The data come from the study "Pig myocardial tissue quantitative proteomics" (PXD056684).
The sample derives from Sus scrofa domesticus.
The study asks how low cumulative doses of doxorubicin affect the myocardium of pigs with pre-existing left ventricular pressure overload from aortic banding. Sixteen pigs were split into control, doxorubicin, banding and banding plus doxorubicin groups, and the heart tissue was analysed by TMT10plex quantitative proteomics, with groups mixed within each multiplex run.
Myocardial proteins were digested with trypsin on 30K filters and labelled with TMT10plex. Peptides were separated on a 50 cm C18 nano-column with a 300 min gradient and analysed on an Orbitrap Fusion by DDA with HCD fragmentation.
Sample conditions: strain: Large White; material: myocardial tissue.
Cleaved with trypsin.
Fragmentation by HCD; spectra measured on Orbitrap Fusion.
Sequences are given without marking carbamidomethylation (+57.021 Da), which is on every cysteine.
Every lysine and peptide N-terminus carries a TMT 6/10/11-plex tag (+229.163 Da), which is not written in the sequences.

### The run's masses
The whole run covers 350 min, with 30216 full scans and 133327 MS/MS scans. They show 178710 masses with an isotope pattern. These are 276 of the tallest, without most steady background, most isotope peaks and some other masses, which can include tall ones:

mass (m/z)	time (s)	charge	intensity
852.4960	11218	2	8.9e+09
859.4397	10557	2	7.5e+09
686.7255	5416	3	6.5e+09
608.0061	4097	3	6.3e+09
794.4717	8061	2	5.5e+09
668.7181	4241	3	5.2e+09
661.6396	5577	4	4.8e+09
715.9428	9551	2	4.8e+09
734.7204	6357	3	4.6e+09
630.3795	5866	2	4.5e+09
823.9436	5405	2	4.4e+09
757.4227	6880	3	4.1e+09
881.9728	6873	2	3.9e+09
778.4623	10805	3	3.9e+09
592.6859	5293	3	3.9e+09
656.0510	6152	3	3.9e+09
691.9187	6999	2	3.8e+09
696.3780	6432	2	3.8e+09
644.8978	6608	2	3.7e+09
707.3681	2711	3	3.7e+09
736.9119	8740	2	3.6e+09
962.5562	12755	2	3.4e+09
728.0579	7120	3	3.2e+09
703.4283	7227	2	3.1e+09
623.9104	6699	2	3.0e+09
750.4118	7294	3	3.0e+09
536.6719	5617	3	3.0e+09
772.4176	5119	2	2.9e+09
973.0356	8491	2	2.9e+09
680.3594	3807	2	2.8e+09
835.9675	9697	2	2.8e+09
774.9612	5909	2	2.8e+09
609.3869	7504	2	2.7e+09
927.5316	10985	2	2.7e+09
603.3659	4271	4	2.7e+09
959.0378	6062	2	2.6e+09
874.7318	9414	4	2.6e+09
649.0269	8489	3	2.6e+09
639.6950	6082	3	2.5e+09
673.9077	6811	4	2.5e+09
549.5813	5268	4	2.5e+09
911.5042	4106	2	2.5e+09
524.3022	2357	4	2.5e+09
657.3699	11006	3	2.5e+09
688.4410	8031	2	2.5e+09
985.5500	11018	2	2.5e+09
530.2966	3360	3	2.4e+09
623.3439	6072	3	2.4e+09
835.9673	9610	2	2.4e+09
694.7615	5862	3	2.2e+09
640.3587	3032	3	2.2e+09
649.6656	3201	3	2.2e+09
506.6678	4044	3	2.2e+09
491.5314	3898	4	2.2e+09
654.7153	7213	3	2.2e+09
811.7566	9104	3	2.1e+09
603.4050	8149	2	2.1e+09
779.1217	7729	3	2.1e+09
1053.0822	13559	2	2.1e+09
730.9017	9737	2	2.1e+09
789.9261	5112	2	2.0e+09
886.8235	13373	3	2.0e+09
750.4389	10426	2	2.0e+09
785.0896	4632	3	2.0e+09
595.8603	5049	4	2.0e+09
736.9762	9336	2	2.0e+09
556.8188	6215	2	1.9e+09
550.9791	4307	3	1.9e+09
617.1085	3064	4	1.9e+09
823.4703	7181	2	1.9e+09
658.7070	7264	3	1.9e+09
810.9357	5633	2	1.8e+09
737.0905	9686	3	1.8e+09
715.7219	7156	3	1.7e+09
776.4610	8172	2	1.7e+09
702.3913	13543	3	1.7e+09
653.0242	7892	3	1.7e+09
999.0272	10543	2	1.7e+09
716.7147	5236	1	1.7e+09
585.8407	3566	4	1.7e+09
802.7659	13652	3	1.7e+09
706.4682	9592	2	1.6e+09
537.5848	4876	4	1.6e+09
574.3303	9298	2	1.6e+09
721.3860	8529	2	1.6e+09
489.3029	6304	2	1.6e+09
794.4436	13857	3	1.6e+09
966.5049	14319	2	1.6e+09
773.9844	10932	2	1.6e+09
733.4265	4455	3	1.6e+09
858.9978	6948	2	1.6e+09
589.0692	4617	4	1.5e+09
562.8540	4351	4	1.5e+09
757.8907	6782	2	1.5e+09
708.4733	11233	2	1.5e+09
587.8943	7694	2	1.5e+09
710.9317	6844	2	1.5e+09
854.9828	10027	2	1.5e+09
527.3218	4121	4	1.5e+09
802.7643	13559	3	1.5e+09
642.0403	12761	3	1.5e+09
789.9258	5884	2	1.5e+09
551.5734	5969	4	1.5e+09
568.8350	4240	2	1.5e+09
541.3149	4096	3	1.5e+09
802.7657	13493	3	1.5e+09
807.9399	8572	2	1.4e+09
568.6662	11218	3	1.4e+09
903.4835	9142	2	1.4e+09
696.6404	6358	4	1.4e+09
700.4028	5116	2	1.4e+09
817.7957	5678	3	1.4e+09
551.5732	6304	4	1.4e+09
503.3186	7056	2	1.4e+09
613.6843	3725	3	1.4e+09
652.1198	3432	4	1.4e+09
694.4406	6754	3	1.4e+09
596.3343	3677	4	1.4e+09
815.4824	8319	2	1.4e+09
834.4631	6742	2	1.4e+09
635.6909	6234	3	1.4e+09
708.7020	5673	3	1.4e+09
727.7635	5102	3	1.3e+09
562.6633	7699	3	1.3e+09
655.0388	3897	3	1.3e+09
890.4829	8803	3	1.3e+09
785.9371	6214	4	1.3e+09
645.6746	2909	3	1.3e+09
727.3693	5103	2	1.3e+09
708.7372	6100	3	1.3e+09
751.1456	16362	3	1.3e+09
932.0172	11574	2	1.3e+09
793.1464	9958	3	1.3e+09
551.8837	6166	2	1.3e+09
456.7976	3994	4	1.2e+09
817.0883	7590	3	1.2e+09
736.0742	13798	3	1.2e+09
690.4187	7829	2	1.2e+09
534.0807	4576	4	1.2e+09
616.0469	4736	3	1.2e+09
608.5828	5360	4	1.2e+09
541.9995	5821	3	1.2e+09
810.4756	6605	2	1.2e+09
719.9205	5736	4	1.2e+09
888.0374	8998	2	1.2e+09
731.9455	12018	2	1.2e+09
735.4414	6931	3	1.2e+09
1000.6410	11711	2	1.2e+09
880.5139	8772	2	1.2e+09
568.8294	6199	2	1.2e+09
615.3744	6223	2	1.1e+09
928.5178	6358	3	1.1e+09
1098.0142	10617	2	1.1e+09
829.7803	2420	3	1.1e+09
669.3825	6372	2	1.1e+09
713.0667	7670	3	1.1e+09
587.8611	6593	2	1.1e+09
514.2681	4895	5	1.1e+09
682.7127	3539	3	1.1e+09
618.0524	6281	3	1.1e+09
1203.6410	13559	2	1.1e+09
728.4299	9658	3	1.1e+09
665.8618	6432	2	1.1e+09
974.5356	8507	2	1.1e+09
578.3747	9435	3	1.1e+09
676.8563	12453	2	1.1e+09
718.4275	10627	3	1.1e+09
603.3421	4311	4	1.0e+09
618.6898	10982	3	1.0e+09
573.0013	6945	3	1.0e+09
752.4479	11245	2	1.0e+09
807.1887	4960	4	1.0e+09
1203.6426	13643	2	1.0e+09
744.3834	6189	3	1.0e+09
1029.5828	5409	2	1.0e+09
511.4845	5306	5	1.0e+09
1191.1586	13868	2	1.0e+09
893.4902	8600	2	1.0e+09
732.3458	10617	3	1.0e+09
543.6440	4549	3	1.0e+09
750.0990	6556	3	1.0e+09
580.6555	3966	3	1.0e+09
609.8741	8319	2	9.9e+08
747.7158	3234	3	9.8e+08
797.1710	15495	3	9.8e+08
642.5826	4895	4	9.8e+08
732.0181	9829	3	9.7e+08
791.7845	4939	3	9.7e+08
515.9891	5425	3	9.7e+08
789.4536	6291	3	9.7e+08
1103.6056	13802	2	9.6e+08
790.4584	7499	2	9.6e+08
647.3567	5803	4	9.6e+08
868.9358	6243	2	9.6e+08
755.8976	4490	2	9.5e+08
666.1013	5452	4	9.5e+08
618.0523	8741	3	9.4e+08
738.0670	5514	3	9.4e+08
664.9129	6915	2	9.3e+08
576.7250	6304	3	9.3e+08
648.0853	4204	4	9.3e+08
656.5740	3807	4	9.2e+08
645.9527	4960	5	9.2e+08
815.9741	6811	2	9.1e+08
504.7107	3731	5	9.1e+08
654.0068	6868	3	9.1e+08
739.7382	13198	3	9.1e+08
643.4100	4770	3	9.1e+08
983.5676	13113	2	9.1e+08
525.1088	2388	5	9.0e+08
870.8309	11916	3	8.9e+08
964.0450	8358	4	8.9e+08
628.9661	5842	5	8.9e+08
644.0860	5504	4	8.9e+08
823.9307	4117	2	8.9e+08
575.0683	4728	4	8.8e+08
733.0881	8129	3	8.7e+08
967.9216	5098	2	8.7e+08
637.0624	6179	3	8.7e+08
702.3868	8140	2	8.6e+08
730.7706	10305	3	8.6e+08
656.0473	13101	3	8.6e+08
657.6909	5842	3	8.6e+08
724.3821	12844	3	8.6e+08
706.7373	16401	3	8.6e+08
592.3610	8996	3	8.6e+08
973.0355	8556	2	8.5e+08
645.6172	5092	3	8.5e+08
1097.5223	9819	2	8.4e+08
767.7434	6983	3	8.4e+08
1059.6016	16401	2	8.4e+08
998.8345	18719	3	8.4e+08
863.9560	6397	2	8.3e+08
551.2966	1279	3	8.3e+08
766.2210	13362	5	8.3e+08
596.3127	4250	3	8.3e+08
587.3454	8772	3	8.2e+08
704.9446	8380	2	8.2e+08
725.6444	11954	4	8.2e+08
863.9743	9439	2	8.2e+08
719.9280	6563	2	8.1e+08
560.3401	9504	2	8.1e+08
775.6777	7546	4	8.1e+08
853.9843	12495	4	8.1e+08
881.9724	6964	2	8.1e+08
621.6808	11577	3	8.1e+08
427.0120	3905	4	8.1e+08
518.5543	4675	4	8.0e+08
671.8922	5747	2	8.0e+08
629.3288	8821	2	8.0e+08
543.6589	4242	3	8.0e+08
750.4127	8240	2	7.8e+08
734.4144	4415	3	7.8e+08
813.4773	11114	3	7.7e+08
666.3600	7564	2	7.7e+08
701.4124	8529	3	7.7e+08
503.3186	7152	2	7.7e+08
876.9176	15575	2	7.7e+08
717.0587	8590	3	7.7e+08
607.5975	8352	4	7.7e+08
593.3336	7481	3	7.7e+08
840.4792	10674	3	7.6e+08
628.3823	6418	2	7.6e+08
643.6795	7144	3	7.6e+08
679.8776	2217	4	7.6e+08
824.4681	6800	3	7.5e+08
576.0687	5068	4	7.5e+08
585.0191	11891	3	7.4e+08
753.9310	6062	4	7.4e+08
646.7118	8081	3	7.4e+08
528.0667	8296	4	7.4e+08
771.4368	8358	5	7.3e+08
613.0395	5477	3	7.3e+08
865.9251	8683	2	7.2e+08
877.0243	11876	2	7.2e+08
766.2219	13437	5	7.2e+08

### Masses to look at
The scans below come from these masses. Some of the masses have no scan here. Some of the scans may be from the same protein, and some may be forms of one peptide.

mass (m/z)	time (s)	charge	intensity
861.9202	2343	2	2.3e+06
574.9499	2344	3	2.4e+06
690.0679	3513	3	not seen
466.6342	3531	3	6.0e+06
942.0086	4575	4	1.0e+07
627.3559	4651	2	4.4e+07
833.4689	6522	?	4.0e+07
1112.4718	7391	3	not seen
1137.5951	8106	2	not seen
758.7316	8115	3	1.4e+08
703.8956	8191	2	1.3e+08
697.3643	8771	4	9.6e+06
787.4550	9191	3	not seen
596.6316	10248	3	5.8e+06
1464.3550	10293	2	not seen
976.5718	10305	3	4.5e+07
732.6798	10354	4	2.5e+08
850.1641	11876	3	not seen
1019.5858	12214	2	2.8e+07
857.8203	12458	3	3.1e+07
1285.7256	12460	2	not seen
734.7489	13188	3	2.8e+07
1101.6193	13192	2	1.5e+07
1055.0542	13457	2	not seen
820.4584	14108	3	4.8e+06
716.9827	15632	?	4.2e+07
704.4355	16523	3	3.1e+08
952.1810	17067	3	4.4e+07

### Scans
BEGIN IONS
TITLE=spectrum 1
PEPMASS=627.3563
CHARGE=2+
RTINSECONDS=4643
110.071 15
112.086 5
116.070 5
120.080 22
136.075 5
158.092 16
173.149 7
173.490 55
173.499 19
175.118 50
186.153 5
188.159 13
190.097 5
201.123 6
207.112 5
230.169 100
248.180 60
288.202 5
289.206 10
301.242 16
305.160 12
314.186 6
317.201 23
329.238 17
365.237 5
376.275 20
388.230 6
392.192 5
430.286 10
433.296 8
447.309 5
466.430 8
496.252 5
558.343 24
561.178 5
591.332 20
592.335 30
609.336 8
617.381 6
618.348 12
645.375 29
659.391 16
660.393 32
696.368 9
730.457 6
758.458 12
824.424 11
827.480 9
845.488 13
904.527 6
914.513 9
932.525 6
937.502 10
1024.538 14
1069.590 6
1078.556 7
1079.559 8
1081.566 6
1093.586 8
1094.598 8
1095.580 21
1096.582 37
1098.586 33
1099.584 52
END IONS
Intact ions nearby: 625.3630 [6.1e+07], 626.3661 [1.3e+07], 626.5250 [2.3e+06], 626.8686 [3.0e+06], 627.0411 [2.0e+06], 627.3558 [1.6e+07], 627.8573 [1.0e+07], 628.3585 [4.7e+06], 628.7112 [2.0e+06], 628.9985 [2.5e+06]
Peak assignments: 175.118 is y1 +R; 496.252 is y4 +SSF; 609.336 is y5 +I; 696.368 is y6 +S; 824.424 is y7 +Q; 937.502 is y8 +L; 317.201 is b1 +S; 430.286 is b2 +L; 558.343 is b3 +Q; 645.375 is b4 +S; 758.458 is b5 +I; 845.488 is b6 +S; 932.525 is b7 +S; 158.092 is y1-NH3; 305.160 is y2-NH3; 392.192 is y3-NH3; 827.480 is b6-H2O; 914.513 is b7-H2O; 289.206 is a1; 617.381 is a4; 904.527 is a7; 618.348 is precursor-H2O^2; 112.086 is R-NH3 immonium; 120.080 is F immonium; 230.169 is tag ion
Sequence: SLQSISSFR (confidence 99%)
Source protein: Collagen alpha-2(VI) chain (A0A480W6C8)

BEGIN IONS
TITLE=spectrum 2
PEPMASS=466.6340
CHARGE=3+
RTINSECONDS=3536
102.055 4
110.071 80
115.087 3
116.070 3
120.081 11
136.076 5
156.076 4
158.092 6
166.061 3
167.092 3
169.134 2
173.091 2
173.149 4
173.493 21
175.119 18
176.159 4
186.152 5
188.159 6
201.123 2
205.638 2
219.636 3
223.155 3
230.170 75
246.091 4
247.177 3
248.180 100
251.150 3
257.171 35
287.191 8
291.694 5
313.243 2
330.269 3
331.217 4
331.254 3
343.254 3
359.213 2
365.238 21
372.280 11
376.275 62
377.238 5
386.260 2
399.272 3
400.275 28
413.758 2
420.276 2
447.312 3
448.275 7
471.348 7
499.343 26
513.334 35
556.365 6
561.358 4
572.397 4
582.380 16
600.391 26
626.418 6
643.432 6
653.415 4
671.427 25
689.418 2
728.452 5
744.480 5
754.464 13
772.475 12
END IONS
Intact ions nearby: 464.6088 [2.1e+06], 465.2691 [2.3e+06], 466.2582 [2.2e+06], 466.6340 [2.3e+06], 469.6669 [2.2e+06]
Peak assignments: 376.275 is y1 +K; 513.334 is y2 +H; 257.171 is y2^2; 626.418 is y3 +I; 287.191 is b1 +G; 400.275 is b2 +L; 499.343 is b3 +V; 600.391 is b4 +T; 671.427 is b5 +A; 772.475 is b6 +T; 582.380 is b4-H2O; 653.415 is b5-H2O; 754.464 is b6-H2O; 372.280 is a2; 471.348 is a3; 572.397 is a4; 643.432 is a5; 744.480 is a6; 173.091 is internal-TA; 201.123 is internal-VT; 223.155 is internal-IH-CO; 251.150 is internal-IH; 110.071 is H immonium; 230.170 is tag ion
Sequence: GLVTATIHK (confidence 99%)
Source protein: Collagen alpha-1(I) chain (A0A8D0ZGU1)

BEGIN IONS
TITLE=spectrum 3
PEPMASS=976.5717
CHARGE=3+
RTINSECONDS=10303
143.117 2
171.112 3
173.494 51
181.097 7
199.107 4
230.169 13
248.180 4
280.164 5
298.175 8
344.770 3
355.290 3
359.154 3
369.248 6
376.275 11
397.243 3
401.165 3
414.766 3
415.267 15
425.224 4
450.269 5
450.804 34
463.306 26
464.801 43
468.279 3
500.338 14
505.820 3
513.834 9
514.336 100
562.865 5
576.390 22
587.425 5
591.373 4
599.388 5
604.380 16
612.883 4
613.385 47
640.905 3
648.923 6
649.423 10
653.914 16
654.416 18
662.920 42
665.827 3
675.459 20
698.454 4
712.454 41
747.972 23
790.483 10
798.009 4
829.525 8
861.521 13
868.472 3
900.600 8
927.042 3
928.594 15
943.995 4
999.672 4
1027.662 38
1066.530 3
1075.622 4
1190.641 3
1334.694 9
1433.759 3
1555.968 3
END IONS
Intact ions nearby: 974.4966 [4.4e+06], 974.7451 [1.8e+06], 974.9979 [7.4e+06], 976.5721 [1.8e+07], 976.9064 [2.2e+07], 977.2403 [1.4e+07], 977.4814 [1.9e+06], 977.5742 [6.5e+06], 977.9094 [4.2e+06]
Peak assignments: 376.275 is y1 +K; 463.306 is y2 +S; 576.390 is y3 +L; 675.459 is y4 +V; 790.483 is y5 +D; 861.521 is y6 +A; 1075.622 is y8 +VD; 1190.641 is y9 +D; 1334.694 is y11 +GS; 1433.759 is y12 +V; 587.425 is b1 +K; 829.525 is b3 +QN; 415.267 is b3^2; 928.594 is b4 +V; 464.801 is b4^2; 1027.662 is b5 +V; 514.336 is b5^2; 562.865 is b6^2 +P; 613.385 is b7^2 +T; 662.920 is b8^2 +V; 712.454 is b9^2 +V; 747.972 is b10^2 +A; 927.042 is b14^2; 698.454 is b2-NH3; 505.820 is b5-NH3^2; 604.380 is b7-H2O^2; 653.914 is b8-H2O^2; 900.600 is a4; 999.672 is a5; 143.117 is internal-VA-CO; 171.112 is internal-VA; 181.097 is internal-PT-H2O; 199.107 is internal-PT; 280.164 is internal-VPT-H2O; 298.175 is internal-VPT; 359.154 is internal-VGSD; 369.248 is internal-VVAV; 397.243 is internal-VVPT; 401.165 is internal-DVDA; 468.279 is internal-PTVVA; 230.169 is tag ion; 654.416 is b8-H2O^2 13C
Sequence: KQNVVPTVVAVGSDVDADVLSK (confidence 99%)
Source protein: Collagen alpha-2(VI) chain (A0A480W6C8)

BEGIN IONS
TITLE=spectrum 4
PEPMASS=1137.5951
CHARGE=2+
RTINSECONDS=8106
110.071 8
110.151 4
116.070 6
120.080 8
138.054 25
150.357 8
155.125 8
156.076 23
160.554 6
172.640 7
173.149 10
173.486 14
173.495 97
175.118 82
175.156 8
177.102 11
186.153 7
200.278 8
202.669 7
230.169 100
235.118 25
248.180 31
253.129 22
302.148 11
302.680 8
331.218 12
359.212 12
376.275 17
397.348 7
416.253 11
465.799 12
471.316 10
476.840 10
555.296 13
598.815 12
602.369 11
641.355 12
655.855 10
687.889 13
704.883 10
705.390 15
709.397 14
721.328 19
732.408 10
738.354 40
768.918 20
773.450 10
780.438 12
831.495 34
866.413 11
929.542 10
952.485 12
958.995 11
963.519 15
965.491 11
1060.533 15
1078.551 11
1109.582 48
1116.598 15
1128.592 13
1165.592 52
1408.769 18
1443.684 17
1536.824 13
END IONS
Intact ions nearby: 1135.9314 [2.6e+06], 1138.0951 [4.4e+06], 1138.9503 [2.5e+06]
Peak assignments: 175.118 is y1 +R; 738.354 is y6; 866.413 is y7 +Q; 965.491 is y8 +V; 1078.551 is y9 +L; 1165.592 is y10 +S; 1443.684 is y12 +YD; 359.212 is b1 +E; 831.495 is b3 +KD; 1109.582 is b5 +YD; 1408.769 is b8 +SLV; 704.883 is b8^2; 1536.824 is b9 +Q; 768.918 is b9^2; 721.328 is y6-NH3; 331.218 is a1; 1128.592 is precursor-H2O^2; 302.148 is internal-PGF; 120.080 is F immonium; 230.169 is tag ion; 705.390 is b8^2 13C
Sequence: EKDYDSLVQPGFFDR (confidence 99%)
Source protein: Collagen alpha-2(VI) chain (A0A480W6C8)

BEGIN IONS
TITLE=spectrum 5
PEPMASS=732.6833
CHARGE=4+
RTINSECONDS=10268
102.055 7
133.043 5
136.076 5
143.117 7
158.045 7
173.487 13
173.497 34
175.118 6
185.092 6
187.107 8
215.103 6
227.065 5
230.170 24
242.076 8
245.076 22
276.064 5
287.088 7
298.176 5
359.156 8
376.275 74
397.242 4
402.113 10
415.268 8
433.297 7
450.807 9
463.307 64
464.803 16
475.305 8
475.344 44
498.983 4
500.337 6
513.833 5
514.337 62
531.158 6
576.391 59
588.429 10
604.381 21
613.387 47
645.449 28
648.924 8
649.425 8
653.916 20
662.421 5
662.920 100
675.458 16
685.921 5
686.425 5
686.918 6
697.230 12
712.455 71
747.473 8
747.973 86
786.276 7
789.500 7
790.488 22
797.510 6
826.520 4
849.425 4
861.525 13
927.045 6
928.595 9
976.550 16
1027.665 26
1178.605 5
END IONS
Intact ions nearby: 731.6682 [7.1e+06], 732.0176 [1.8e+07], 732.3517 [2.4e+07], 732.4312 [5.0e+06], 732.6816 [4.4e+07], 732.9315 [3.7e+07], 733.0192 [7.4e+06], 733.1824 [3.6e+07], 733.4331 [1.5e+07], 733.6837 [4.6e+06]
Same neutral mass as scan 3, in a different charge state. Recurring here: that scan's b10^2, b14^2, y1, y2, y3, y4, y5 and y6.
Peak assignments: 376.275 is y1 +K; 463.307 is y2 +S; 576.391 is y3 +L; 675.458 is y4 +V; 790.488 is y5 +D; 861.525 is y6 +A; 976.550 is y7 +D; 415.268 is b3^2 +KQN; 928.595 is b4 +V; 464.803 is b4^2; 1027.665 is b5 +V; 514.337 is b5^2; 613.387 is b7^2 +PT; 662.920 is b8^2 +V; 712.455 is b9^2 +V; 747.973 is b10^2 +A; 797.510 is b11^2 +V; 927.045 is b14^2 +GSD; 604.381 is b7-H2O^2; 653.916 is b8-H2O^2; 187.107 is internal-DV-CO; 215.103 is internal-DV; 298.176 is internal-VPT; 359.156 is internal-VGSD; 397.242 is internal-VVPT; 230.170 is tag ion
Sequence: KQNVVPTVVAVGSDVDADVLSK (confidence 99%)
Source protein: Collagen alpha-2(VI) chain (A0A480W6C8)

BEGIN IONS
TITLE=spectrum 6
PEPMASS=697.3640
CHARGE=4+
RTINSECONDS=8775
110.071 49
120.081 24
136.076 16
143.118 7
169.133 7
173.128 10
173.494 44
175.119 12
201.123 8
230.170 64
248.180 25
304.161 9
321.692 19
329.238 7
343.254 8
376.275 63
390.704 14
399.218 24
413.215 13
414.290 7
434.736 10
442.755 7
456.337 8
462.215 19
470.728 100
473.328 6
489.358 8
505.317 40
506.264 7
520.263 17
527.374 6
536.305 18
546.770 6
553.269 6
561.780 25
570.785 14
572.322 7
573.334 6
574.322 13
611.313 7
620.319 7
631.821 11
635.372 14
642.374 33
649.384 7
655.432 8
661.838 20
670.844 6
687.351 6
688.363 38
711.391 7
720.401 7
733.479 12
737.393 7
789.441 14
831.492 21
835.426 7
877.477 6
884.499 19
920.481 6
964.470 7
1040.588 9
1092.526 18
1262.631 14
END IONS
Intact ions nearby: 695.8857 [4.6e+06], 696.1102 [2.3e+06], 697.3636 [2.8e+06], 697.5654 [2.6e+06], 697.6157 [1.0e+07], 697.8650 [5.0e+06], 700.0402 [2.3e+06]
Peak assignments: 376.275 is y1 +K; 505.317 is y2 +E; 642.374 is y3 +H; 321.692 is y3^2; 789.441 is y4 +F; 920.481 is y5 +M; 1092.526 is y7 +GD; 546.770 is y7^2; 1262.631 is y9 +GI; 631.821 is y9^2; 414.290 is b2 +AL; 574.322 is b3 +C; 688.363 is b4 +N; 413.215 is b5^2 +H; 470.728 is b6^2 +D; 520.263 is b7^2 +V; 570.785 is b8^2 +T; 620.319 is b9^2 +V; 670.844 is b10^2 +T; 462.215 is b6-NH3^2; 561.780 is b8-H2O^2; 611.313 is b9-H2O^2; 661.838 is b10-H2O^2; 173.128 is internal-VT-CO; 201.123 is internal-VT; 110.071 is H immonium; 120.081 is F immonium; 230.170 is tag ion
Sequence: ALCNHDVTVTAIGIGDMFHEK (confidence 99%)
Source protein: Collagen alpha-2(VI) chain (A0A480W6C8)

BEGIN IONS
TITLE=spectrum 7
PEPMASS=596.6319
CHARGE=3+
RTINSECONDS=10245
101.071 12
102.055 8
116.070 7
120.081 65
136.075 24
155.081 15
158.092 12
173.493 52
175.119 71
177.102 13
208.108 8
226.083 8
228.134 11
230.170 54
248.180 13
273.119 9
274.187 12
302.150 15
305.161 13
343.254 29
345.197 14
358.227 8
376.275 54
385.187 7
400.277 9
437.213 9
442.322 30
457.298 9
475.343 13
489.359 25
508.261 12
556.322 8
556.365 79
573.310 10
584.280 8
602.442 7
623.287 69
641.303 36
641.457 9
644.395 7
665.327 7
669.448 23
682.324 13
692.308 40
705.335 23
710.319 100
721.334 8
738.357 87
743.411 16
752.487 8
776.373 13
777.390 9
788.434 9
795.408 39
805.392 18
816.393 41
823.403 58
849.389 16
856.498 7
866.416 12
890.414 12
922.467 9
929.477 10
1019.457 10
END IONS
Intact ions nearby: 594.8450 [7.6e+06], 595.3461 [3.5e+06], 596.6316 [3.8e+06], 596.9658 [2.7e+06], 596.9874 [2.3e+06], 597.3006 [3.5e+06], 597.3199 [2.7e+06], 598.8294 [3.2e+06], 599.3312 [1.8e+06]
Relative to scan 4, this peptide measures about 486.30 Da lighter. Shared peaks include that scan's y1, y6 and y7. Moved by the same mass: that scan's b3 to 345.197 (b1 here), b5 to 623.287 (b3 here), b8 to 922.467 (b6 here).
Peak assignments: 175.119 is y1 +R; 437.213 is y3 +FD; 584.280 is y4 +F; 641.303 is y5 +G; 738.357 is y6 +P; 866.416 is y7 +Q; 345.197 is b1 +D; 508.261 is b2 +Y; 623.287 is b3 +D; 710.319 is b4 +S; 823.403 is b5 +L; 922.467 is b6 +V; 158.092 is y1-NH3; 273.119 is y2-NH3; 721.334 is y6-NH3; 849.389 is y7-NH3; 692.308 is b4-H2O; 805.392 is b5-H2O; 682.324 is a4; 795.408 is a5; 155.081 is internal-PG; 228.134 is internal-VQ; 302.150 is internal-PGF; 101.071 is Q immonium; 120.081 is F immonium; 136.075 is Y immonium; 230.170 is tag ion
Sequence: DYDSLVQPGFFDR (confidence 99%)
Source protein: Collagen alpha-2(VI) chain (A0A480W6C8)

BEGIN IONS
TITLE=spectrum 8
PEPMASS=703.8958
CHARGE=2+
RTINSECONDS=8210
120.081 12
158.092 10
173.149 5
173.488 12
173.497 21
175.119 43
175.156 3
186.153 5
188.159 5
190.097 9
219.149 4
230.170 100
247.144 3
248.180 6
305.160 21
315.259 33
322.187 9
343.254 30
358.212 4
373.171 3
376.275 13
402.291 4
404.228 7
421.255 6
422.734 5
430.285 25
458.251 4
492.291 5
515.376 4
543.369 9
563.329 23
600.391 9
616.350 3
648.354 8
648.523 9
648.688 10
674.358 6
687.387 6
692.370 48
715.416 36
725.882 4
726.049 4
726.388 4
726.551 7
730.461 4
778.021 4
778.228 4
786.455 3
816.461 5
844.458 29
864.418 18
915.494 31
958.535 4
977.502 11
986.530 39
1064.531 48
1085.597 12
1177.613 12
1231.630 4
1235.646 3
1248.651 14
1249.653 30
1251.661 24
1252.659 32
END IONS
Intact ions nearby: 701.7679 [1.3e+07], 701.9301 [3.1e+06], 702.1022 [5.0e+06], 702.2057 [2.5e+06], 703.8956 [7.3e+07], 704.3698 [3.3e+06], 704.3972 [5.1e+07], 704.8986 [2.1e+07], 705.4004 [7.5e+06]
Peak assignments: 175.119 is y1 +R; 322.187 is y2 +F; 421.255 is y3 +V; 492.291 is y4 +A; 563.329 is y5 +A; 692.370 is y6 +E; 864.418 is y8 +GD; 977.502 is y9 +L; 1064.531 is y10 +S; 343.254 is b1 +I; 430.285 is b2 +S; 543.369 is b3 +L; 600.391 is b4 +G; 715.416 is b5 +D; 844.458 is b6 +E; 915.494 is b7 +A; 986.530 is b8 +A; 1085.597 is b9 +V; 158.092 is y1-NH3; 305.160 is y2-NH3; 404.228 is y3-NH3; 674.358 is y6-H2O; 315.259 is a1; 402.291 is a2; 515.376 is a3; 816.461 is a6; 958.535 is a8; 219.149 is internal-VF-CO; 247.144 is internal-VF; 373.171 is internal-SLGD; 120.081 is F immonium; 230.170 is tag ion
Sequence: ISLGDEAAVFR (confidence 99%)
Source protein: Collagen alpha-2(VI) chain (A0A480W6C8)

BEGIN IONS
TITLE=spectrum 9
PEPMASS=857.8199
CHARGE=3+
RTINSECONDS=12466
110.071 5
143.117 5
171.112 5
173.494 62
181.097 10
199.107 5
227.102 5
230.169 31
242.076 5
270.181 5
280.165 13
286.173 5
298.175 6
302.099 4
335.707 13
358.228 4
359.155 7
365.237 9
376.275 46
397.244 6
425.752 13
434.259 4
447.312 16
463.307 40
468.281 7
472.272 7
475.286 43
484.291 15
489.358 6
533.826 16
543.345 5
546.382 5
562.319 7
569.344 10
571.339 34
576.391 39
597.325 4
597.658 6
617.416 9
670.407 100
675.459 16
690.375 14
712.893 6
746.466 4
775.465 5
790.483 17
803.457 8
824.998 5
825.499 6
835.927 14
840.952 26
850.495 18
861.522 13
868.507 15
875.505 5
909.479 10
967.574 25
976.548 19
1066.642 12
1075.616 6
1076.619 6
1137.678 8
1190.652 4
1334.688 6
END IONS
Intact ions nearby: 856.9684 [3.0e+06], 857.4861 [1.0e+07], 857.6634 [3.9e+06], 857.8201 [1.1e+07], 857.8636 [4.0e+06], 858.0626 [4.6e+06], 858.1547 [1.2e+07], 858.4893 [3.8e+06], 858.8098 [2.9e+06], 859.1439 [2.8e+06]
Peak assignments: 376.275 is y1 +K; 463.307 is y2 +S; 576.391 is y3 +L; 675.459 is y4 +V; 790.483 is y5 +D; 861.522 is y6 +A; 976.548 is y7 +D; 1075.616 is y8 +V; 1190.652 is y9 +D; 1334.688 is y11 +GS; 358.228 is b1 +Q; 472.272 is b2 +N; 571.339 is b3 +V; 670.407 is b4 +V; 868.507 is b6 +PT; 967.574 is b7 +V; 1066.642 is b8 +V; 1137.678 is b9 +A; 850.495 is b6-H2O; 543.345 is a3; 143.117 is internal-VA-CO; 171.112 is internal-VA; 181.097 is internal-PT-H2O; 199.107 is internal-PT; 270.181 is internal-VVA; 280.165 is internal-VPT-H2O; 298.175 is internal-VPT; 302.099 is internal-DAD; 359.155 is internal-VGSD; 397.244 is internal-VVPT; 468.281 is internal-PTVVA; 230.169 is tag ion; 1076.619 is y8 13C
Sequence: QNVVPTVVAVGSDVDADVLSK selected as M+1 (confidence 99%)
Source protein: Collagen alpha-2(VI) chain (A0A480W6C8)

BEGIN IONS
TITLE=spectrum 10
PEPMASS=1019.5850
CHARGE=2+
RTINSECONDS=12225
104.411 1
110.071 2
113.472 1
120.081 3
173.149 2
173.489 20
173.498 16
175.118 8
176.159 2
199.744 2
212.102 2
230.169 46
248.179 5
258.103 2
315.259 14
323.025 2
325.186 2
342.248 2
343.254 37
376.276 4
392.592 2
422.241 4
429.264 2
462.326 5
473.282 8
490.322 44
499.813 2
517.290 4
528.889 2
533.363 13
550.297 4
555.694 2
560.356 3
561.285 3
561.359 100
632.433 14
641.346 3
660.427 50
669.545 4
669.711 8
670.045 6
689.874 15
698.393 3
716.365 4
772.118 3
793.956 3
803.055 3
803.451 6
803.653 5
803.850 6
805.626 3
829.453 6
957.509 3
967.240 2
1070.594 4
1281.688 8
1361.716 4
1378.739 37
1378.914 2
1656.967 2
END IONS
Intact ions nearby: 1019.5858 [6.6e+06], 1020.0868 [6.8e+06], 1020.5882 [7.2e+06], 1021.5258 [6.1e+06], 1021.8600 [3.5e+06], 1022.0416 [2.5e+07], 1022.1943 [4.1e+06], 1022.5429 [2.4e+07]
Peak assignments: 175.118 is y1 +R; 473.282 is y4 +QGL; 716.365 is y6 +NE; 829.453 is y7 +L; 957.509 is y8 +Q; 1070.594 is y9 +L; 1281.688 is y11 +PN; 641.346 is y11^2; 1378.739 is y12 +P; 689.874 is y12^2; 343.254 is b1 +L; 490.322 is b2 +F; 561.359 is b3 +A; 660.427 is b4 +V; 1361.716 is y12-NH3; 315.259 is a1; 462.326 is a2; 533.363 is a3; 632.433 is a4; 212.102 is internal-PN; 325.186 is internal-PNL; 422.241 is internal-PPNL; 550.297 is internal-PPNLQ; 120.081 is F immonium; 230.169 is tag ion
Sequence: LFAVPPNLQLNEQGLR (confidence 99%)
Source protein: Collagen alpha-2(VI) chain (A0A480W6C8)

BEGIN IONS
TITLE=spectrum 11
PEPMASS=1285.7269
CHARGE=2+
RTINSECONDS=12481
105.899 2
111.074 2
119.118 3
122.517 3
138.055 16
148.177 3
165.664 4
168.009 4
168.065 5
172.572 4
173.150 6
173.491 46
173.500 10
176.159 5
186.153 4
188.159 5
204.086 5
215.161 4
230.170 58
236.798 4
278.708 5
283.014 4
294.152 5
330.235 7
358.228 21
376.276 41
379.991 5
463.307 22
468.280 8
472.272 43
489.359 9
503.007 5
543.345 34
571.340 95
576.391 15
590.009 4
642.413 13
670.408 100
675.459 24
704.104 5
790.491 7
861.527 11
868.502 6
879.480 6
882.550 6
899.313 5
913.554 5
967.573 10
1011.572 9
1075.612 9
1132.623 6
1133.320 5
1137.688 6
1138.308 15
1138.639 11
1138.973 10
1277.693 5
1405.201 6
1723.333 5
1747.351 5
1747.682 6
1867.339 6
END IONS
Relative to scan 3, the neutral mass is about 357.25 Da lighter. Shared peaks include that scan's y1, y2, y3, y4, y5, y6 and y8. Shifted by that mass: that scan's b3 to 472.272 (b2 here), b4 to 571.340 (b3 here), b5 to 670.408 (b4 here).
Peak assignments: 376.276 is y1 +K; 463.307 is y2 +S; 576.391 is y3 +L; 675.459 is y4 +V; 790.491 is y5 +D; 861.527 is y6 +A; 1075.612 is y8 +VD; 1277.693 is y10 +SD; 358.228 is b1 +Q; 472.272 is b2 +N; 571.340 is b3 +V; 670.408 is b4 +V; 868.502 is b6 +PT; 967.573 is b7 +V; 1137.688 is b9 +VA; 330.235 is a1; 543.345 is a3; 642.413 is a4; 468.280 is internal-PTVVA; 230.170 is tag ion
Sequence: QNVVPTVVAVGSDVDADVLSK (confidence 99%)
Source protein: Collagen alpha-2(VI) chain (A0A480W6C8)

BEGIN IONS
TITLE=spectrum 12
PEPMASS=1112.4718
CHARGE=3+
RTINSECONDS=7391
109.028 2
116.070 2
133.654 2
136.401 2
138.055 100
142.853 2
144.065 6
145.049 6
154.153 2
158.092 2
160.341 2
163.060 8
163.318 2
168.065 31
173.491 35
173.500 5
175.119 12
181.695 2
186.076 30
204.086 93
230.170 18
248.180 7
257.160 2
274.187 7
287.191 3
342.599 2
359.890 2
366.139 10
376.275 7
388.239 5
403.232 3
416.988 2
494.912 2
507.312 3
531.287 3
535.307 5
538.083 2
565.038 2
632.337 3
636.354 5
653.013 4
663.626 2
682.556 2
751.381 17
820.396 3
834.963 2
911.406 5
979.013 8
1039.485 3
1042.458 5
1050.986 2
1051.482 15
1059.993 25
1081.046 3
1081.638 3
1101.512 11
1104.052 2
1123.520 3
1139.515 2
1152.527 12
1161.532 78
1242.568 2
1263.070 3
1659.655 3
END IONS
Peak assignments: 175.119 is y1 +R; 274.187 is y2 +V; 403.232 is y3 +E; 531.287 is y4 +Q; 632.337 is y5 +T; 287.191 is b1 +G; 388.239 is b2 +T; 535.307 is b3 +F; 636.354 is b4 +T; 751.381 is b5 +D; 911.406 is b6 +C; 1042.458 is b7 +M; 1242.568 is b9 +LS; 158.092 is y1-NH3; 257.160 is y2-NH3; 507.312 is a3; 138.055 is HexNAc fragment; 144.065 is HexNAc fragment; 168.065 is HexNAc-2H2O; 186.076 is HexNAc-H2O; 204.086 is HexNAc; 366.139 is HexHexNAc; 1059.993 is Y0^2; 1161.532 is Y1^2; 1263.070 is Y2^2; 230.170 is tag ion
Sequence: GTFTDCMLSN(+1216.42)MTQEVR (confidence 90%)
Source protein: Collagen alpha-2(VI) chain (A0A480W6C8)

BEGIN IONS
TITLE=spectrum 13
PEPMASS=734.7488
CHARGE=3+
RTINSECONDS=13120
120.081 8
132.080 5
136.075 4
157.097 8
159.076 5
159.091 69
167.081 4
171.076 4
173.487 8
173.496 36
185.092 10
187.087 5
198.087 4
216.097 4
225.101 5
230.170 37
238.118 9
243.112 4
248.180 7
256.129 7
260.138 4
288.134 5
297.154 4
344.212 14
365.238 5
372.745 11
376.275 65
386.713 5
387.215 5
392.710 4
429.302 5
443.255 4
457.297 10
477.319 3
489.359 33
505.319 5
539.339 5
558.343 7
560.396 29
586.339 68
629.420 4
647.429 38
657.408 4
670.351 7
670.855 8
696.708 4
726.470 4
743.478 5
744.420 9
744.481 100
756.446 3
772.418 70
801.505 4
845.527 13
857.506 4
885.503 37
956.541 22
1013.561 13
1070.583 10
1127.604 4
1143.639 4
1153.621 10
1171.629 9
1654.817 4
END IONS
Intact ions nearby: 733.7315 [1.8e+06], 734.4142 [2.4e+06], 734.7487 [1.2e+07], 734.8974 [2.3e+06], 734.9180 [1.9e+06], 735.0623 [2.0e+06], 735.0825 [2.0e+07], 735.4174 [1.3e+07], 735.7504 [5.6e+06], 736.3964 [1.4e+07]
Peak assignments: 376.275 is y1 +K; 489.359 is y2 +L; 560.396 is y3 +A; 647.429 is y4 +S; 744.481 is y5 +P; 372.745 is y5^2; 845.527 is y6 +T; 344.212 is b1 +N; 457.297 is b2 +L; 586.339 is b3 +E; 772.418 is b4 +W; 885.503 is b5 +I; 956.541 is b6 +A; 1013.561 is b7 +G; 1070.583 is b8 +G; 1171.629 is b9 +T; 629.420 is y4-H2O; 726.470 is y5-H2O; 1153.621 is b9-H2O; 429.302 is a2; 558.343 is a3; 744.420 is a4; 857.506 is a5; 1143.639 is a9; 157.097 is internal-PS-CO; 159.076 is internal-GT; 167.081 is internal-PS-H2O; 185.092 is internal-PS; 198.087 is internal-GGT-H2O; 216.097 is internal-GGT; 238.118 is internal-PSA-H2O; 256.129 is internal-PSA; 260.138 is internal-TW-CO; 288.134 is internal-TW; 159.091 is W immonium; 230.170 is tag ion
Sequence: NLEWIAGGTWTPSALK (confidence 99%)
Source protein: Collagen alpha-2(VI) chain (A0A480W6C8)

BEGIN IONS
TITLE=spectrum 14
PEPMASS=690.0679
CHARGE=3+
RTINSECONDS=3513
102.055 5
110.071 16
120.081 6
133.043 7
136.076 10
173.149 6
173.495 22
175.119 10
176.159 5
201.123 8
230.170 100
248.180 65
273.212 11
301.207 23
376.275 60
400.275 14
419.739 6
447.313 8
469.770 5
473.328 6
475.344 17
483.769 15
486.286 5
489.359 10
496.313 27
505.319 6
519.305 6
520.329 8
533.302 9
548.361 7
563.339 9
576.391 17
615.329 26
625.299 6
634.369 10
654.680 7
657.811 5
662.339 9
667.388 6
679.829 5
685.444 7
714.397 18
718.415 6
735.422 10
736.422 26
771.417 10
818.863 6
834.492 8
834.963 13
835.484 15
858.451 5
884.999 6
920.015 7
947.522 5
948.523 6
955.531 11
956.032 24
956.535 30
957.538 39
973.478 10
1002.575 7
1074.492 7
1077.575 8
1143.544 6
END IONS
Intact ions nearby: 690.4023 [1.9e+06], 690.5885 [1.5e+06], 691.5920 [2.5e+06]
Peak assignments: 376.275 is y1 +K; 505.319 is y2 +E; 496.313 is y4^2 +KE; 667.388 is y7^2 +VQD; 834.963 is y10^2 +YAT; 301.207 is b1 +A; 400.275 is b2 +V; 563.339 is b3 +Y; 634.369 is b4 +A; 735.422 is b5 +T; 834.492 is b6 +V; 1077.575 is b8 +QD; 273.212 is a1; 102.055 is E immonium; 136.076 is Y immonium; 230.170 is tag ion
Sequence: AVYATVQDKEEK (confidence 99%)
Source protein: Polysaccharide biosynthesis domain-containing protein (A0A8D0JY67)
Probable second peptide in the scan: AANEVGSDTCVCTVK, charge 3, m/z 690.35; its peaks: 475.344 is y2; 486.286 is b3; 576.391 is y3; 615.329 is b4; 714.397 is b5; 736.422 is y4; 771.417 is b6; 835.484 is y5; 858.451 is b7; 973.478 is b8

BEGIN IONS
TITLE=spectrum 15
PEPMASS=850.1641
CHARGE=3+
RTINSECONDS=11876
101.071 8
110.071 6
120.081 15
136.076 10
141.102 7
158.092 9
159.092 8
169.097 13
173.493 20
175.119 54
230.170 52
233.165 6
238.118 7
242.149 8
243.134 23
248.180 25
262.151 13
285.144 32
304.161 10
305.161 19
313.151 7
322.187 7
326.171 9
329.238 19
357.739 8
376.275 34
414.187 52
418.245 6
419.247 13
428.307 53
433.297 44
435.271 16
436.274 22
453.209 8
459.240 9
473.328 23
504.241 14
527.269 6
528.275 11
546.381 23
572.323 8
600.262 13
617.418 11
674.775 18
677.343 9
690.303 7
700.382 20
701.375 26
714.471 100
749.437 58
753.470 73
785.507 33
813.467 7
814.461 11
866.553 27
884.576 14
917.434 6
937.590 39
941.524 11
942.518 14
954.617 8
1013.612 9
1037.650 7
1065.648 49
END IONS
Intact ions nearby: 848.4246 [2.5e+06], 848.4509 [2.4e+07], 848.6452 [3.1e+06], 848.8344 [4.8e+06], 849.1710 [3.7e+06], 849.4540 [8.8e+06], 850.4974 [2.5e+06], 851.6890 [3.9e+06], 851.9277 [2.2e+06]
Peak assignments: 376.275 is y1 +K; 433.297 is y2 +G; 546.381 is y3 +I; 617.418 is y4 +A; 714.471 is y5 +P; 357.739 is y5^2; 785.507 is y6 +A; 884.576 is y7 +V; 1013.612 is y8 +E; 329.238 is b1 +V; 428.307 is b2 +V; 753.470 is b5 +PLD; 866.553 is b6 +L; 937.590 is b7 +A; 1065.648 is b8 +Q; 1037.650 is a8; 141.102 is internal-AP-CO; 169.097 is internal-AP; 242.149 is internal-AIG; 313.151 is internal-PTGG; 326.171 is internal-PLD; 101.071 is Q immonium; 230.170 is tag ion
Sequence: VVPLDLAQPTGGSAEVAPAIGK (confidence 99%)
Source protein: Collagen alpha-1(I) chain (A0A8D0ZGU1)

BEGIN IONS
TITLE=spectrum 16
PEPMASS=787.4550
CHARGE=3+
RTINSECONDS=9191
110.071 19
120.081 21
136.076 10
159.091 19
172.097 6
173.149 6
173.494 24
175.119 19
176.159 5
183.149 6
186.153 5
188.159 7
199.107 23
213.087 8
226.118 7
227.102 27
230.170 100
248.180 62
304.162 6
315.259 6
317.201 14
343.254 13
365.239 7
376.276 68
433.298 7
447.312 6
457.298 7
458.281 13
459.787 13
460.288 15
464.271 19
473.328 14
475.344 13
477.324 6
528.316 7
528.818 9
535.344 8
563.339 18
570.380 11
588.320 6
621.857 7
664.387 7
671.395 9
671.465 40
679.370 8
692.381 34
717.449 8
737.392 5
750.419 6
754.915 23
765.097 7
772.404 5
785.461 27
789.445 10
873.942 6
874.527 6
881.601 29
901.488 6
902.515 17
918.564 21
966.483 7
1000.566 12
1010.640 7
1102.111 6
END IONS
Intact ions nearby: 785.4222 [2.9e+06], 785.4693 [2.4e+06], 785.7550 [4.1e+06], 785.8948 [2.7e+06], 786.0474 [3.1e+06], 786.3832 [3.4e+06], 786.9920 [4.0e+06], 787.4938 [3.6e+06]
Peak assignments: 376.276 is y1 +K; 447.312 is y2 +A; 750.419 is y5 +SES; 902.515 is y12^2; 343.254 is b1 +I; 458.281 is b2 +D; 785.461 is b5 +VLD; 315.259 is a1; 230.170 is tag ion
Sequence: IDVLDPEELKSESAK (confidence 99%)
Source protein: Polysaccharide biosynthesis domain-containing protein (A0A8D0JY67)
Probable second peptide in the scan: SFVEPLPVVK, charge 2, m/z 786.99; its peaks: 464.271 is b2; 475.344 is y2; 563.339 is b3; 671.465 is y4; 692.381 is b4; 881.601 is y6; 1010.640 is y7

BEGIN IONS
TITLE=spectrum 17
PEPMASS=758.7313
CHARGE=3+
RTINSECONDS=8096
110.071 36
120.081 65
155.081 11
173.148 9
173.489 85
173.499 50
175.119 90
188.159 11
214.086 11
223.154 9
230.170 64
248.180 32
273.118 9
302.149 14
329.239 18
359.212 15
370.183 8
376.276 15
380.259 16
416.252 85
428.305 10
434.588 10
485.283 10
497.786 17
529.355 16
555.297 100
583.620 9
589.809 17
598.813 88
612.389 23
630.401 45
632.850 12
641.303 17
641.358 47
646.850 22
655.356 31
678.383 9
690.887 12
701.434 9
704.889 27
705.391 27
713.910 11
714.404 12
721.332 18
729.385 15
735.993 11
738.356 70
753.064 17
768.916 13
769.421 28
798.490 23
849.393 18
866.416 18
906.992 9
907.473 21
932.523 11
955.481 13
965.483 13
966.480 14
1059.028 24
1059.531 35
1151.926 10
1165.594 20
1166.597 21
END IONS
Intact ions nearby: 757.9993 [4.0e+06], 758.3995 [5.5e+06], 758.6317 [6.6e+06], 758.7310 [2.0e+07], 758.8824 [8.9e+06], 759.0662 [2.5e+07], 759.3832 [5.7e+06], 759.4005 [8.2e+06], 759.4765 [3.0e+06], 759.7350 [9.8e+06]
The same neutral mass as scan 4, in a different charge state and at about the same time. The peaks in common include that scan's b1, b8^2, b9^2, y1, y6, y7, y8 and y10.
Peak assignments: 175.119 is y1 +R; 641.303 is y5; 738.356 is y6 +P; 866.416 is y7 +Q; 965.483 is y8 +V; 1165.594 is y10 +SL; 359.212 is b1 +E; 416.252 is b3^2 +KD; 497.786 is b4^2 +Y; 555.297 is b5^2 +D; 598.813 is b6^2 +S; 655.356 is b7^2 +L; 704.889 is b8^2 +V; 768.916 is b9^2 +Q; 273.118 is y2-NH3; 721.332 is y6-NH3; 849.393 is y7-NH3; 589.809 is b6-H2O^2; 155.081 is internal-PG; 302.149 is internal-PGF; 120.081 is F immonium; 230.170 is tag ion; 705.391 is b8^2 13C; 966.480 is y8 13C; 1166.597 is y10 13C
Sequence: EKDYDSLVQPGFFDR (confidence 99%)
Source protein: Collagen alpha-2(VI) chain (A0A480W6C8)

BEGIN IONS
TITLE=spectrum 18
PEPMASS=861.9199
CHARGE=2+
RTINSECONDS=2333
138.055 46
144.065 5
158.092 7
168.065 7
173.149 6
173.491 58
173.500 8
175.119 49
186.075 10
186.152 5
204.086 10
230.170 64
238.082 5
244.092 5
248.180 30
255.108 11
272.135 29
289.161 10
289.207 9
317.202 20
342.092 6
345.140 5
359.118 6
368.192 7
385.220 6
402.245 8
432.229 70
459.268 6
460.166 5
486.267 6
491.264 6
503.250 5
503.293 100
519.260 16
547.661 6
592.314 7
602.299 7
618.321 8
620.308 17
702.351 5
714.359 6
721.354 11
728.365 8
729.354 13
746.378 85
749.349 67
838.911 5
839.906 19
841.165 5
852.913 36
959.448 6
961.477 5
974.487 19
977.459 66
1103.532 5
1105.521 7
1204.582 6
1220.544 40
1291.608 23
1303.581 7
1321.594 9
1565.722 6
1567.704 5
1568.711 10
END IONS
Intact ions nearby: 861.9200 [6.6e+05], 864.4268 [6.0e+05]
Peak assignments: 175.119 is y1 +R; 289.161 is y2 +N; 402.245 is y3 +I; 503.293 is y4 +T; 618.321 is y5 +D; 746.378 is y6 +Q; 974.487 is y8 +ID; 1103.532 is y9 +E; 1204.582 is y10 +T; 1291.608 is y11 +S; 317.202 is b1 +S; 432.229 is b2 +D; 519.260 is b3 +S; 620.308 is b4 +T; 749.349 is b5 +E; 977.459 is b7 +ID; 1105.521 is b8 +Q; 1220.544 is b9 +D; 1321.594 is b10 +T; 158.092 is y1-NH3; 272.135 is y2-NH3; 385.220 is y3-NH3; 486.267 is y4-NH3; 728.365 is y6-H2O; 729.354 is y6-NH3; 602.299 is b4-H2O; 959.448 is b7-H2O; 1303.581 is b10-H2O; 289.207 is a1; 491.264 is a3; 592.314 is a4; 721.354 is a5; 852.913 is precursor-H2O^2; 244.092 is internal-DQ; 345.140 is internal-QDT; 359.118 is internal-DQD; 460.166 is internal-DQDT; 230.170 is tag ion
Sequence: SDSTEIDQDTINR (confidence 99%)
Source protein: Collagen alpha-2(VI) chain (A0A480W6C8)

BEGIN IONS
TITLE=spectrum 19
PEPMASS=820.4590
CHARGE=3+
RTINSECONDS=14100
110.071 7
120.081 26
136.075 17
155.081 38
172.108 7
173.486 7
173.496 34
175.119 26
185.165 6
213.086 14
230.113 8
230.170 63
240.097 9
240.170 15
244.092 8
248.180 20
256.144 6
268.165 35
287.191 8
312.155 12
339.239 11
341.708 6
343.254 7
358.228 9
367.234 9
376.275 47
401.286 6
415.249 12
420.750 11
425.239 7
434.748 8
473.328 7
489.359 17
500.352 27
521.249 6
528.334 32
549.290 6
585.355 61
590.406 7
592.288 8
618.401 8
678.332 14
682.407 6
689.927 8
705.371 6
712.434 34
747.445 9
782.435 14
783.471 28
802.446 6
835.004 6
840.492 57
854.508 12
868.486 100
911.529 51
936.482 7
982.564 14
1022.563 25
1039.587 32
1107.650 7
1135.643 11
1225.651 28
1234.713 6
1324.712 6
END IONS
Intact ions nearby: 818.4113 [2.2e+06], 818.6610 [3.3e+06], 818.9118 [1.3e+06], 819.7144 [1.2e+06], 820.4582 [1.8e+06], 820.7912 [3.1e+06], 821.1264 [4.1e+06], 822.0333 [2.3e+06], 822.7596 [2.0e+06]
Peak assignments: 175.119 is y1 +R; 401.286 is y3 +IL; 500.352 is y4 +V; 712.434 is y6 +PD; 783.471 is y7 +A; 854.508 is y8 +A; 911.529 is y9 +G; 982.564 is y10 +A; 1039.587 is y11 +G; 1225.651 is y13 +GE; 1324.712 is y14 +V; 287.191 is b1 +G; 358.228 is b2 +A; 415.249 is b3 +G; 528.334 is b4 +L; 585.355 is b5 +G; 682.407 is b6 +P; 868.486 is b7 +W; 1022.563 is b9 +PG; 1135.643 is b10 +L; 1234.713 is b11 +V; 840.492 is a7; 1107.650 is a10; 155.081 is internal-GP; 213.086 is internal-PD; 244.092 is internal-GEG; 268.165 is internal-LGP; 312.155 is internal-PDV; 367.234 is internal-PGLV; 425.239 is internal-PDVI; 230.170 is tag ion
Sequence: GAGLGPWPGLVGEGAGAAPDVILR (confidence 99%)
Source protein: Collagen alpha-1(I) chain (A0A8D0ZGU1)

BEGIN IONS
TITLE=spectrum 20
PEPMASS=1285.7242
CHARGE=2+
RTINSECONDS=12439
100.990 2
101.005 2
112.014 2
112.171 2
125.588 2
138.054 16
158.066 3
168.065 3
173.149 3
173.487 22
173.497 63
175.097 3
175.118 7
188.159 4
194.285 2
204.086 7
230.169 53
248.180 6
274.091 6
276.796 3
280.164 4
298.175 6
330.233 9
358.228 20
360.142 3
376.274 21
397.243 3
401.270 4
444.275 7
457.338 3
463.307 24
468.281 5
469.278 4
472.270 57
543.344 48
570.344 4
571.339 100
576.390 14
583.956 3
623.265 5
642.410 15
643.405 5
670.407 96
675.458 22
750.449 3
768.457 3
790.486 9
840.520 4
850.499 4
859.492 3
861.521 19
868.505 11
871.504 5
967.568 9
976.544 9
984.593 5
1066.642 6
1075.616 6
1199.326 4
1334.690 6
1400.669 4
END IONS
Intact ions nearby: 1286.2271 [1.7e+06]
The same precursor as scan 11. The peaks in common include that scan's b7, y1, y2, y3, y4, y5, y6 and y8.
Peak assignments: 376.274 is y1 +K; 463.307 is y2 +S; 576.390 is y3 +L; 675.458 is y4 +V; 790.486 is y5 +D; 861.521 is y6 +A; 976.544 is y7 +D; 1075.616 is y8 +V; 1334.690 is y11 +GSD; 358.228 is b1 +Q; 472.270 is b2 +N; 571.339 is b3 +V; 670.407 is b4 +V; 868.505 is b6 +PT; 967.568 is b7 +V; 1066.642 is b8 +V; 850.499 is b6-H2O; 330.233 is a1; 444.275 is a2; 543.344 is a3; 642.410 is a4; 280.164 is internal-VPT-H2O; 298.175 is internal-VPT; 397.243 is internal-VVPT; 468.281 is internal-PTVVA; 230.169 is tag ion
Sequence: QNVVPTVVAVGSDVDADVLSK (confidence 99%)
Source protein: Collagen alpha-2(VI) chain (A0A480W6C8)

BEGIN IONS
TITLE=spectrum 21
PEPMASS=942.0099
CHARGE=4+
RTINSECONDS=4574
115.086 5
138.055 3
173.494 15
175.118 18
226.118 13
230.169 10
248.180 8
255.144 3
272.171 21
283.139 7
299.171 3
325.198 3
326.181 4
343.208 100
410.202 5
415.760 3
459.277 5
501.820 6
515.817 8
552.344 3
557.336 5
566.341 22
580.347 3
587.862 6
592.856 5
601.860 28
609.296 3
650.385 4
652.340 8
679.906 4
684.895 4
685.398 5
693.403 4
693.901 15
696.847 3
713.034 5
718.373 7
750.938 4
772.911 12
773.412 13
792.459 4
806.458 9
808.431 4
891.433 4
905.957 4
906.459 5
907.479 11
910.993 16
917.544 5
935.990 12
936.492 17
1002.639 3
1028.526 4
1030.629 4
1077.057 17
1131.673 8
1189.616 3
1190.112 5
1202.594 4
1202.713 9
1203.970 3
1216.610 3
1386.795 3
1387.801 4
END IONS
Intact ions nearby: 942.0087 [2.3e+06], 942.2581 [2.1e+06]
Peak assignments: 175.118 is y1 +R; 343.208 is y3 +PA; 652.340 is y6 +PPD; 772.911 is y14^2; 907.479 is y17^2 +PTA; 935.990 is y18^2 +G; 1028.526 is y20^2 +GQ; 1077.057 is y21^2 +P; 718.373 is y21^3; 1189.616 is y23^2 +PQ; 415.760 is b4^2; 917.544 is b5 +S; 459.277 is b5^2; 1030.629 is b6 +L; 515.817 is b6^2; 1131.673 is b7 +T; 566.341 is b7^2; 1202.713 is b8 +A; 601.860 is b8^2; 650.385 is b9^2 +P; 1386.795 is b10 +S; 693.901 is b10^2; 806.458 is b12^2 +PQ; 325.198 is y3-H2O; 326.181 is y3-NH3; 1216.610 is y11-NH3; 557.336 is b7-H2O^2; 592.856 is b8-H2O^2; 684.895 is b10-H2O^2; 1002.639 is a6; 226.118 is internal-PQ; 283.139 is internal-QPG; 410.202 is internal-PSPQ; 230.169 is tag ion; 685.398 is b10-H2O^2 13C; 773.412 is y14^2 13C; 936.492 is y18^2 13C; 1190.112 is y23^2 13C; 1387.801 is b10 13C
Sequence: GKGESLTAPSPQPGQGPTAPLTPAQERPPDPAR selected as M+1 (confidence 99%)
Source protein: Collagen alpha-1(I) chain (A0A8D0ZGU1)

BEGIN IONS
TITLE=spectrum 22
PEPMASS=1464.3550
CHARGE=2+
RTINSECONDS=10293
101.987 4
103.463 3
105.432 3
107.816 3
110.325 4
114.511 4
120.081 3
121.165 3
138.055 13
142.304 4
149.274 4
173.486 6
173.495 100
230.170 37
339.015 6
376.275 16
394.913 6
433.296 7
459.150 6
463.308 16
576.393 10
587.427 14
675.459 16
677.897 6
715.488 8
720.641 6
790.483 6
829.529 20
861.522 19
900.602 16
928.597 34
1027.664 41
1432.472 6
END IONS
Same neutral mass as scan 3, at another charge and at about the same time. Recurring here: that scan's b4, b5, y1, y2, y3, y4, y5 and y6.
Peak assignments: 376.275 is y1 +K; 463.308 is y2 +S; 576.393 is y3 +L; 675.459 is y4 +V; 790.483 is y5 +D; 861.522 is y6 +A; 587.427 is b1 +K; 715.488 is b2 +Q; 829.529 is b3 +N; 928.597 is b4 +V; 1027.664 is b5 +V; 900.602 is a4; 230.170 is tag ion
Sequence: KQNVVPTVVAVGSDVDADVLSK (confidence 99%)
Source protein: Collagen alpha-2(VI) chain (A0A480W6C8)

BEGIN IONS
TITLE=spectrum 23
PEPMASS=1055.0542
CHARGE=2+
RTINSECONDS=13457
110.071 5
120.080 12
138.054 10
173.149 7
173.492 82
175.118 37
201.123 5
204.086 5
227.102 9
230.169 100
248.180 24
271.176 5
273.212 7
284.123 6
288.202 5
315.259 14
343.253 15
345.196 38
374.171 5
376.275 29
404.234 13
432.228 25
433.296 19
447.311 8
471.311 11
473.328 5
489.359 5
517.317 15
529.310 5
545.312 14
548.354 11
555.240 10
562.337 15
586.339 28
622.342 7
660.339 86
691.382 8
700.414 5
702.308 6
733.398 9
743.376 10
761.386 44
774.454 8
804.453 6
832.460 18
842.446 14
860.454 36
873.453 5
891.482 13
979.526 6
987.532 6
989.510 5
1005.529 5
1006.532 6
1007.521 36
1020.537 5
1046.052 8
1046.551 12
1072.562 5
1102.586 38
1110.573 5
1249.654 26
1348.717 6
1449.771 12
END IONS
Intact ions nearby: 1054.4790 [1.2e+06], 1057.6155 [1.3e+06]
Peak assignments: 175.118 is y1 +R; 288.202 is y2 +L; 548.354 is y4 +FI; 774.454 is y6 +PE; 1005.529 is y9 +SSG; 1102.586 is y10 +P; 1249.654 is y11 +F; 1348.717 is y12 +V; 1449.771 is y13 +T; 345.196 is b1 +D; 432.228 is b2 +S; 545.312 is b3 +L; 660.339 is b4 +D; 761.386 is b5 +T; 860.454 is b6 +V; 1007.521 is b7 +F; 271.176 is y2-NH3; 987.532 is y9-H2O; 743.376 is b5-H2O; 842.446 is b6-H2O; 989.510 is b7-H2O; 404.234 is a2; 517.317 is a3; 832.460 is a6; 979.526 is a7; 1046.052 is precursor-H2O^2; 201.123 is internal-SL; 227.102 is internal-PE; 284.123 is internal-GPE; 374.171 is internal-PEF; 555.240 is internal-PSSGPE; 120.080 is F immonium; 230.169 is tag ion; 1006.532 is y9 13C; 1046.551 is precursor-H2O^2 13C
Sequence: DSLDTVFPSSGPEFILR (confidence 99%)
Source protein: Collagen alpha-1(I) chain (A0A8D0ZGU1)

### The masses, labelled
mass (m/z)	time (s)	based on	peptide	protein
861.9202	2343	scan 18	SDSTEIDQDTINR	Collagen alpha-2(VI) chain (A0A480W6C8)
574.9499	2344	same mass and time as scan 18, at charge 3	SDSTEIDQDTINR	Collagen alpha-2(VI) chain (A0A480W6C8)
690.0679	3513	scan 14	AVYATVQDKEEK	Polysaccharide biosynthesis domain-containing protein (A0A8D0JY67)
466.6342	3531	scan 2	GLVTATIHK	Collagen alpha-1(I) chain (A0A8D0ZGU1)
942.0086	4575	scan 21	GKGESLTAPSPQPGQGPTAPLTPAQERPPDPAR selected as M+1	Collagen alpha-1(I) chain (A0A8D0ZGU1)
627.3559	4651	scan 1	SLQSISSFR	Collagen alpha-2(VI) chain (A0A480W6C8)
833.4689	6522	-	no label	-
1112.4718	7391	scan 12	GTFTDCMLSN(+1216.42)MTQEVR	Collagen alpha-2(VI) chain (A0A480W6C8)
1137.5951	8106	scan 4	EKDYDSLVQPGFFDR	Collagen alpha-2(VI) chain (A0A480W6C8)
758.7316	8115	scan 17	EKDYDSLVQPGFFDR	Collagen alpha-2(VI) chain (A0A480W6C8)
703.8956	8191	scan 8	ISLGDEAAVFR	Collagen alpha-2(VI) chain (A0A480W6C8)
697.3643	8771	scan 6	ALCNHDVTVTAIGIGDMFHEK	Collagen alpha-2(VI) chain (A0A480W6C8)
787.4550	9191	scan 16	IDVLDPEELKSESAK	Polysaccharide biosynthesis domain-containing protein (A0A8D0JY67)
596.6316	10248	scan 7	DYDSLVQPGFFDR	Collagen alpha-2(VI) chain (A0A480W6C8)
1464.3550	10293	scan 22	KQNVVPTVVAVGSDVDADVLSK	Collagen alpha-2(VI) chain (A0A480W6C8)
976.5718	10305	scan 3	KQNVVPTVVAVGSDVDADVLSK	Collagen alpha-2(VI) chain (A0A480W6C8)
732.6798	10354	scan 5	KQNVVPTVVAVGSDVDADVLSK	Collagen alpha-2(VI) chain (A0A480W6C8)
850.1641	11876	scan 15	VVPLDLAQPTGGSAEVAPAIGK	Collagen alpha-1(I) chain (A0A8D0ZGU1)
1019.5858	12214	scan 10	LFAVPPNLQLNEQGLR	Collagen alpha-2(VI) chain (A0A480W6C8)
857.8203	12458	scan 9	QNVVPTVVAVGSDVDADVLSK selected as M+1	Collagen alpha-2(VI) chain (A0A480W6C8)
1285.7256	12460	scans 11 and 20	QNVVPTVVAVGSDVDADVLSK	Collagen alpha-2(VI) chain (A0A480W6C8)
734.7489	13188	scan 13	NLEWIAGGTWTPSALK	Collagen alpha-2(VI) chain (A0A480W6C8)
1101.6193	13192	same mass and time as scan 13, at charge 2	NLEWIAGGTWTPSALK	Collagen alpha-2(VI) chain (A0A480W6C8)
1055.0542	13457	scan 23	DSLDTVFPSSGPEFILR	Collagen alpha-1(I) chain (A0A8D0ZGU1)
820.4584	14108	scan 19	GAGLGPWPGLVGEGAGAAPDVILR	Collagen alpha-1(I) chain (A0A8D0ZGU1)
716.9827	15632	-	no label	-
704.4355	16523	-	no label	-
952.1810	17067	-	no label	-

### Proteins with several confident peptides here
- Scans 1, 3, 4, 5, 6, 7, 8, 9, 10, 11, 12, 13, 17, 18, 20 and 22: 11 peptides of Collagen alpha-2(VI) chain (A0A480W6C8). These scans cover residues 129-137, 139-154, 195-210, 229-241, 701-716, 754-774 and 974-1021 of its 1027 residues.
- Scans 2, 15, 19, 21 and 23: 5 peptides of Collagen alpha-1(I) chain (A0A8D0ZGU1). These scans cover residues 107-115, 327-343, 390-413, 1557-1578 and 1599-1631 of its 1681 residues.
- Scans 14 and 16: 2 peptides of Polysaccharide biosynthesis domain-containing protein (A0A8D0JY67). These scans cover residues 118-132 and 191-202 of its 243 residues.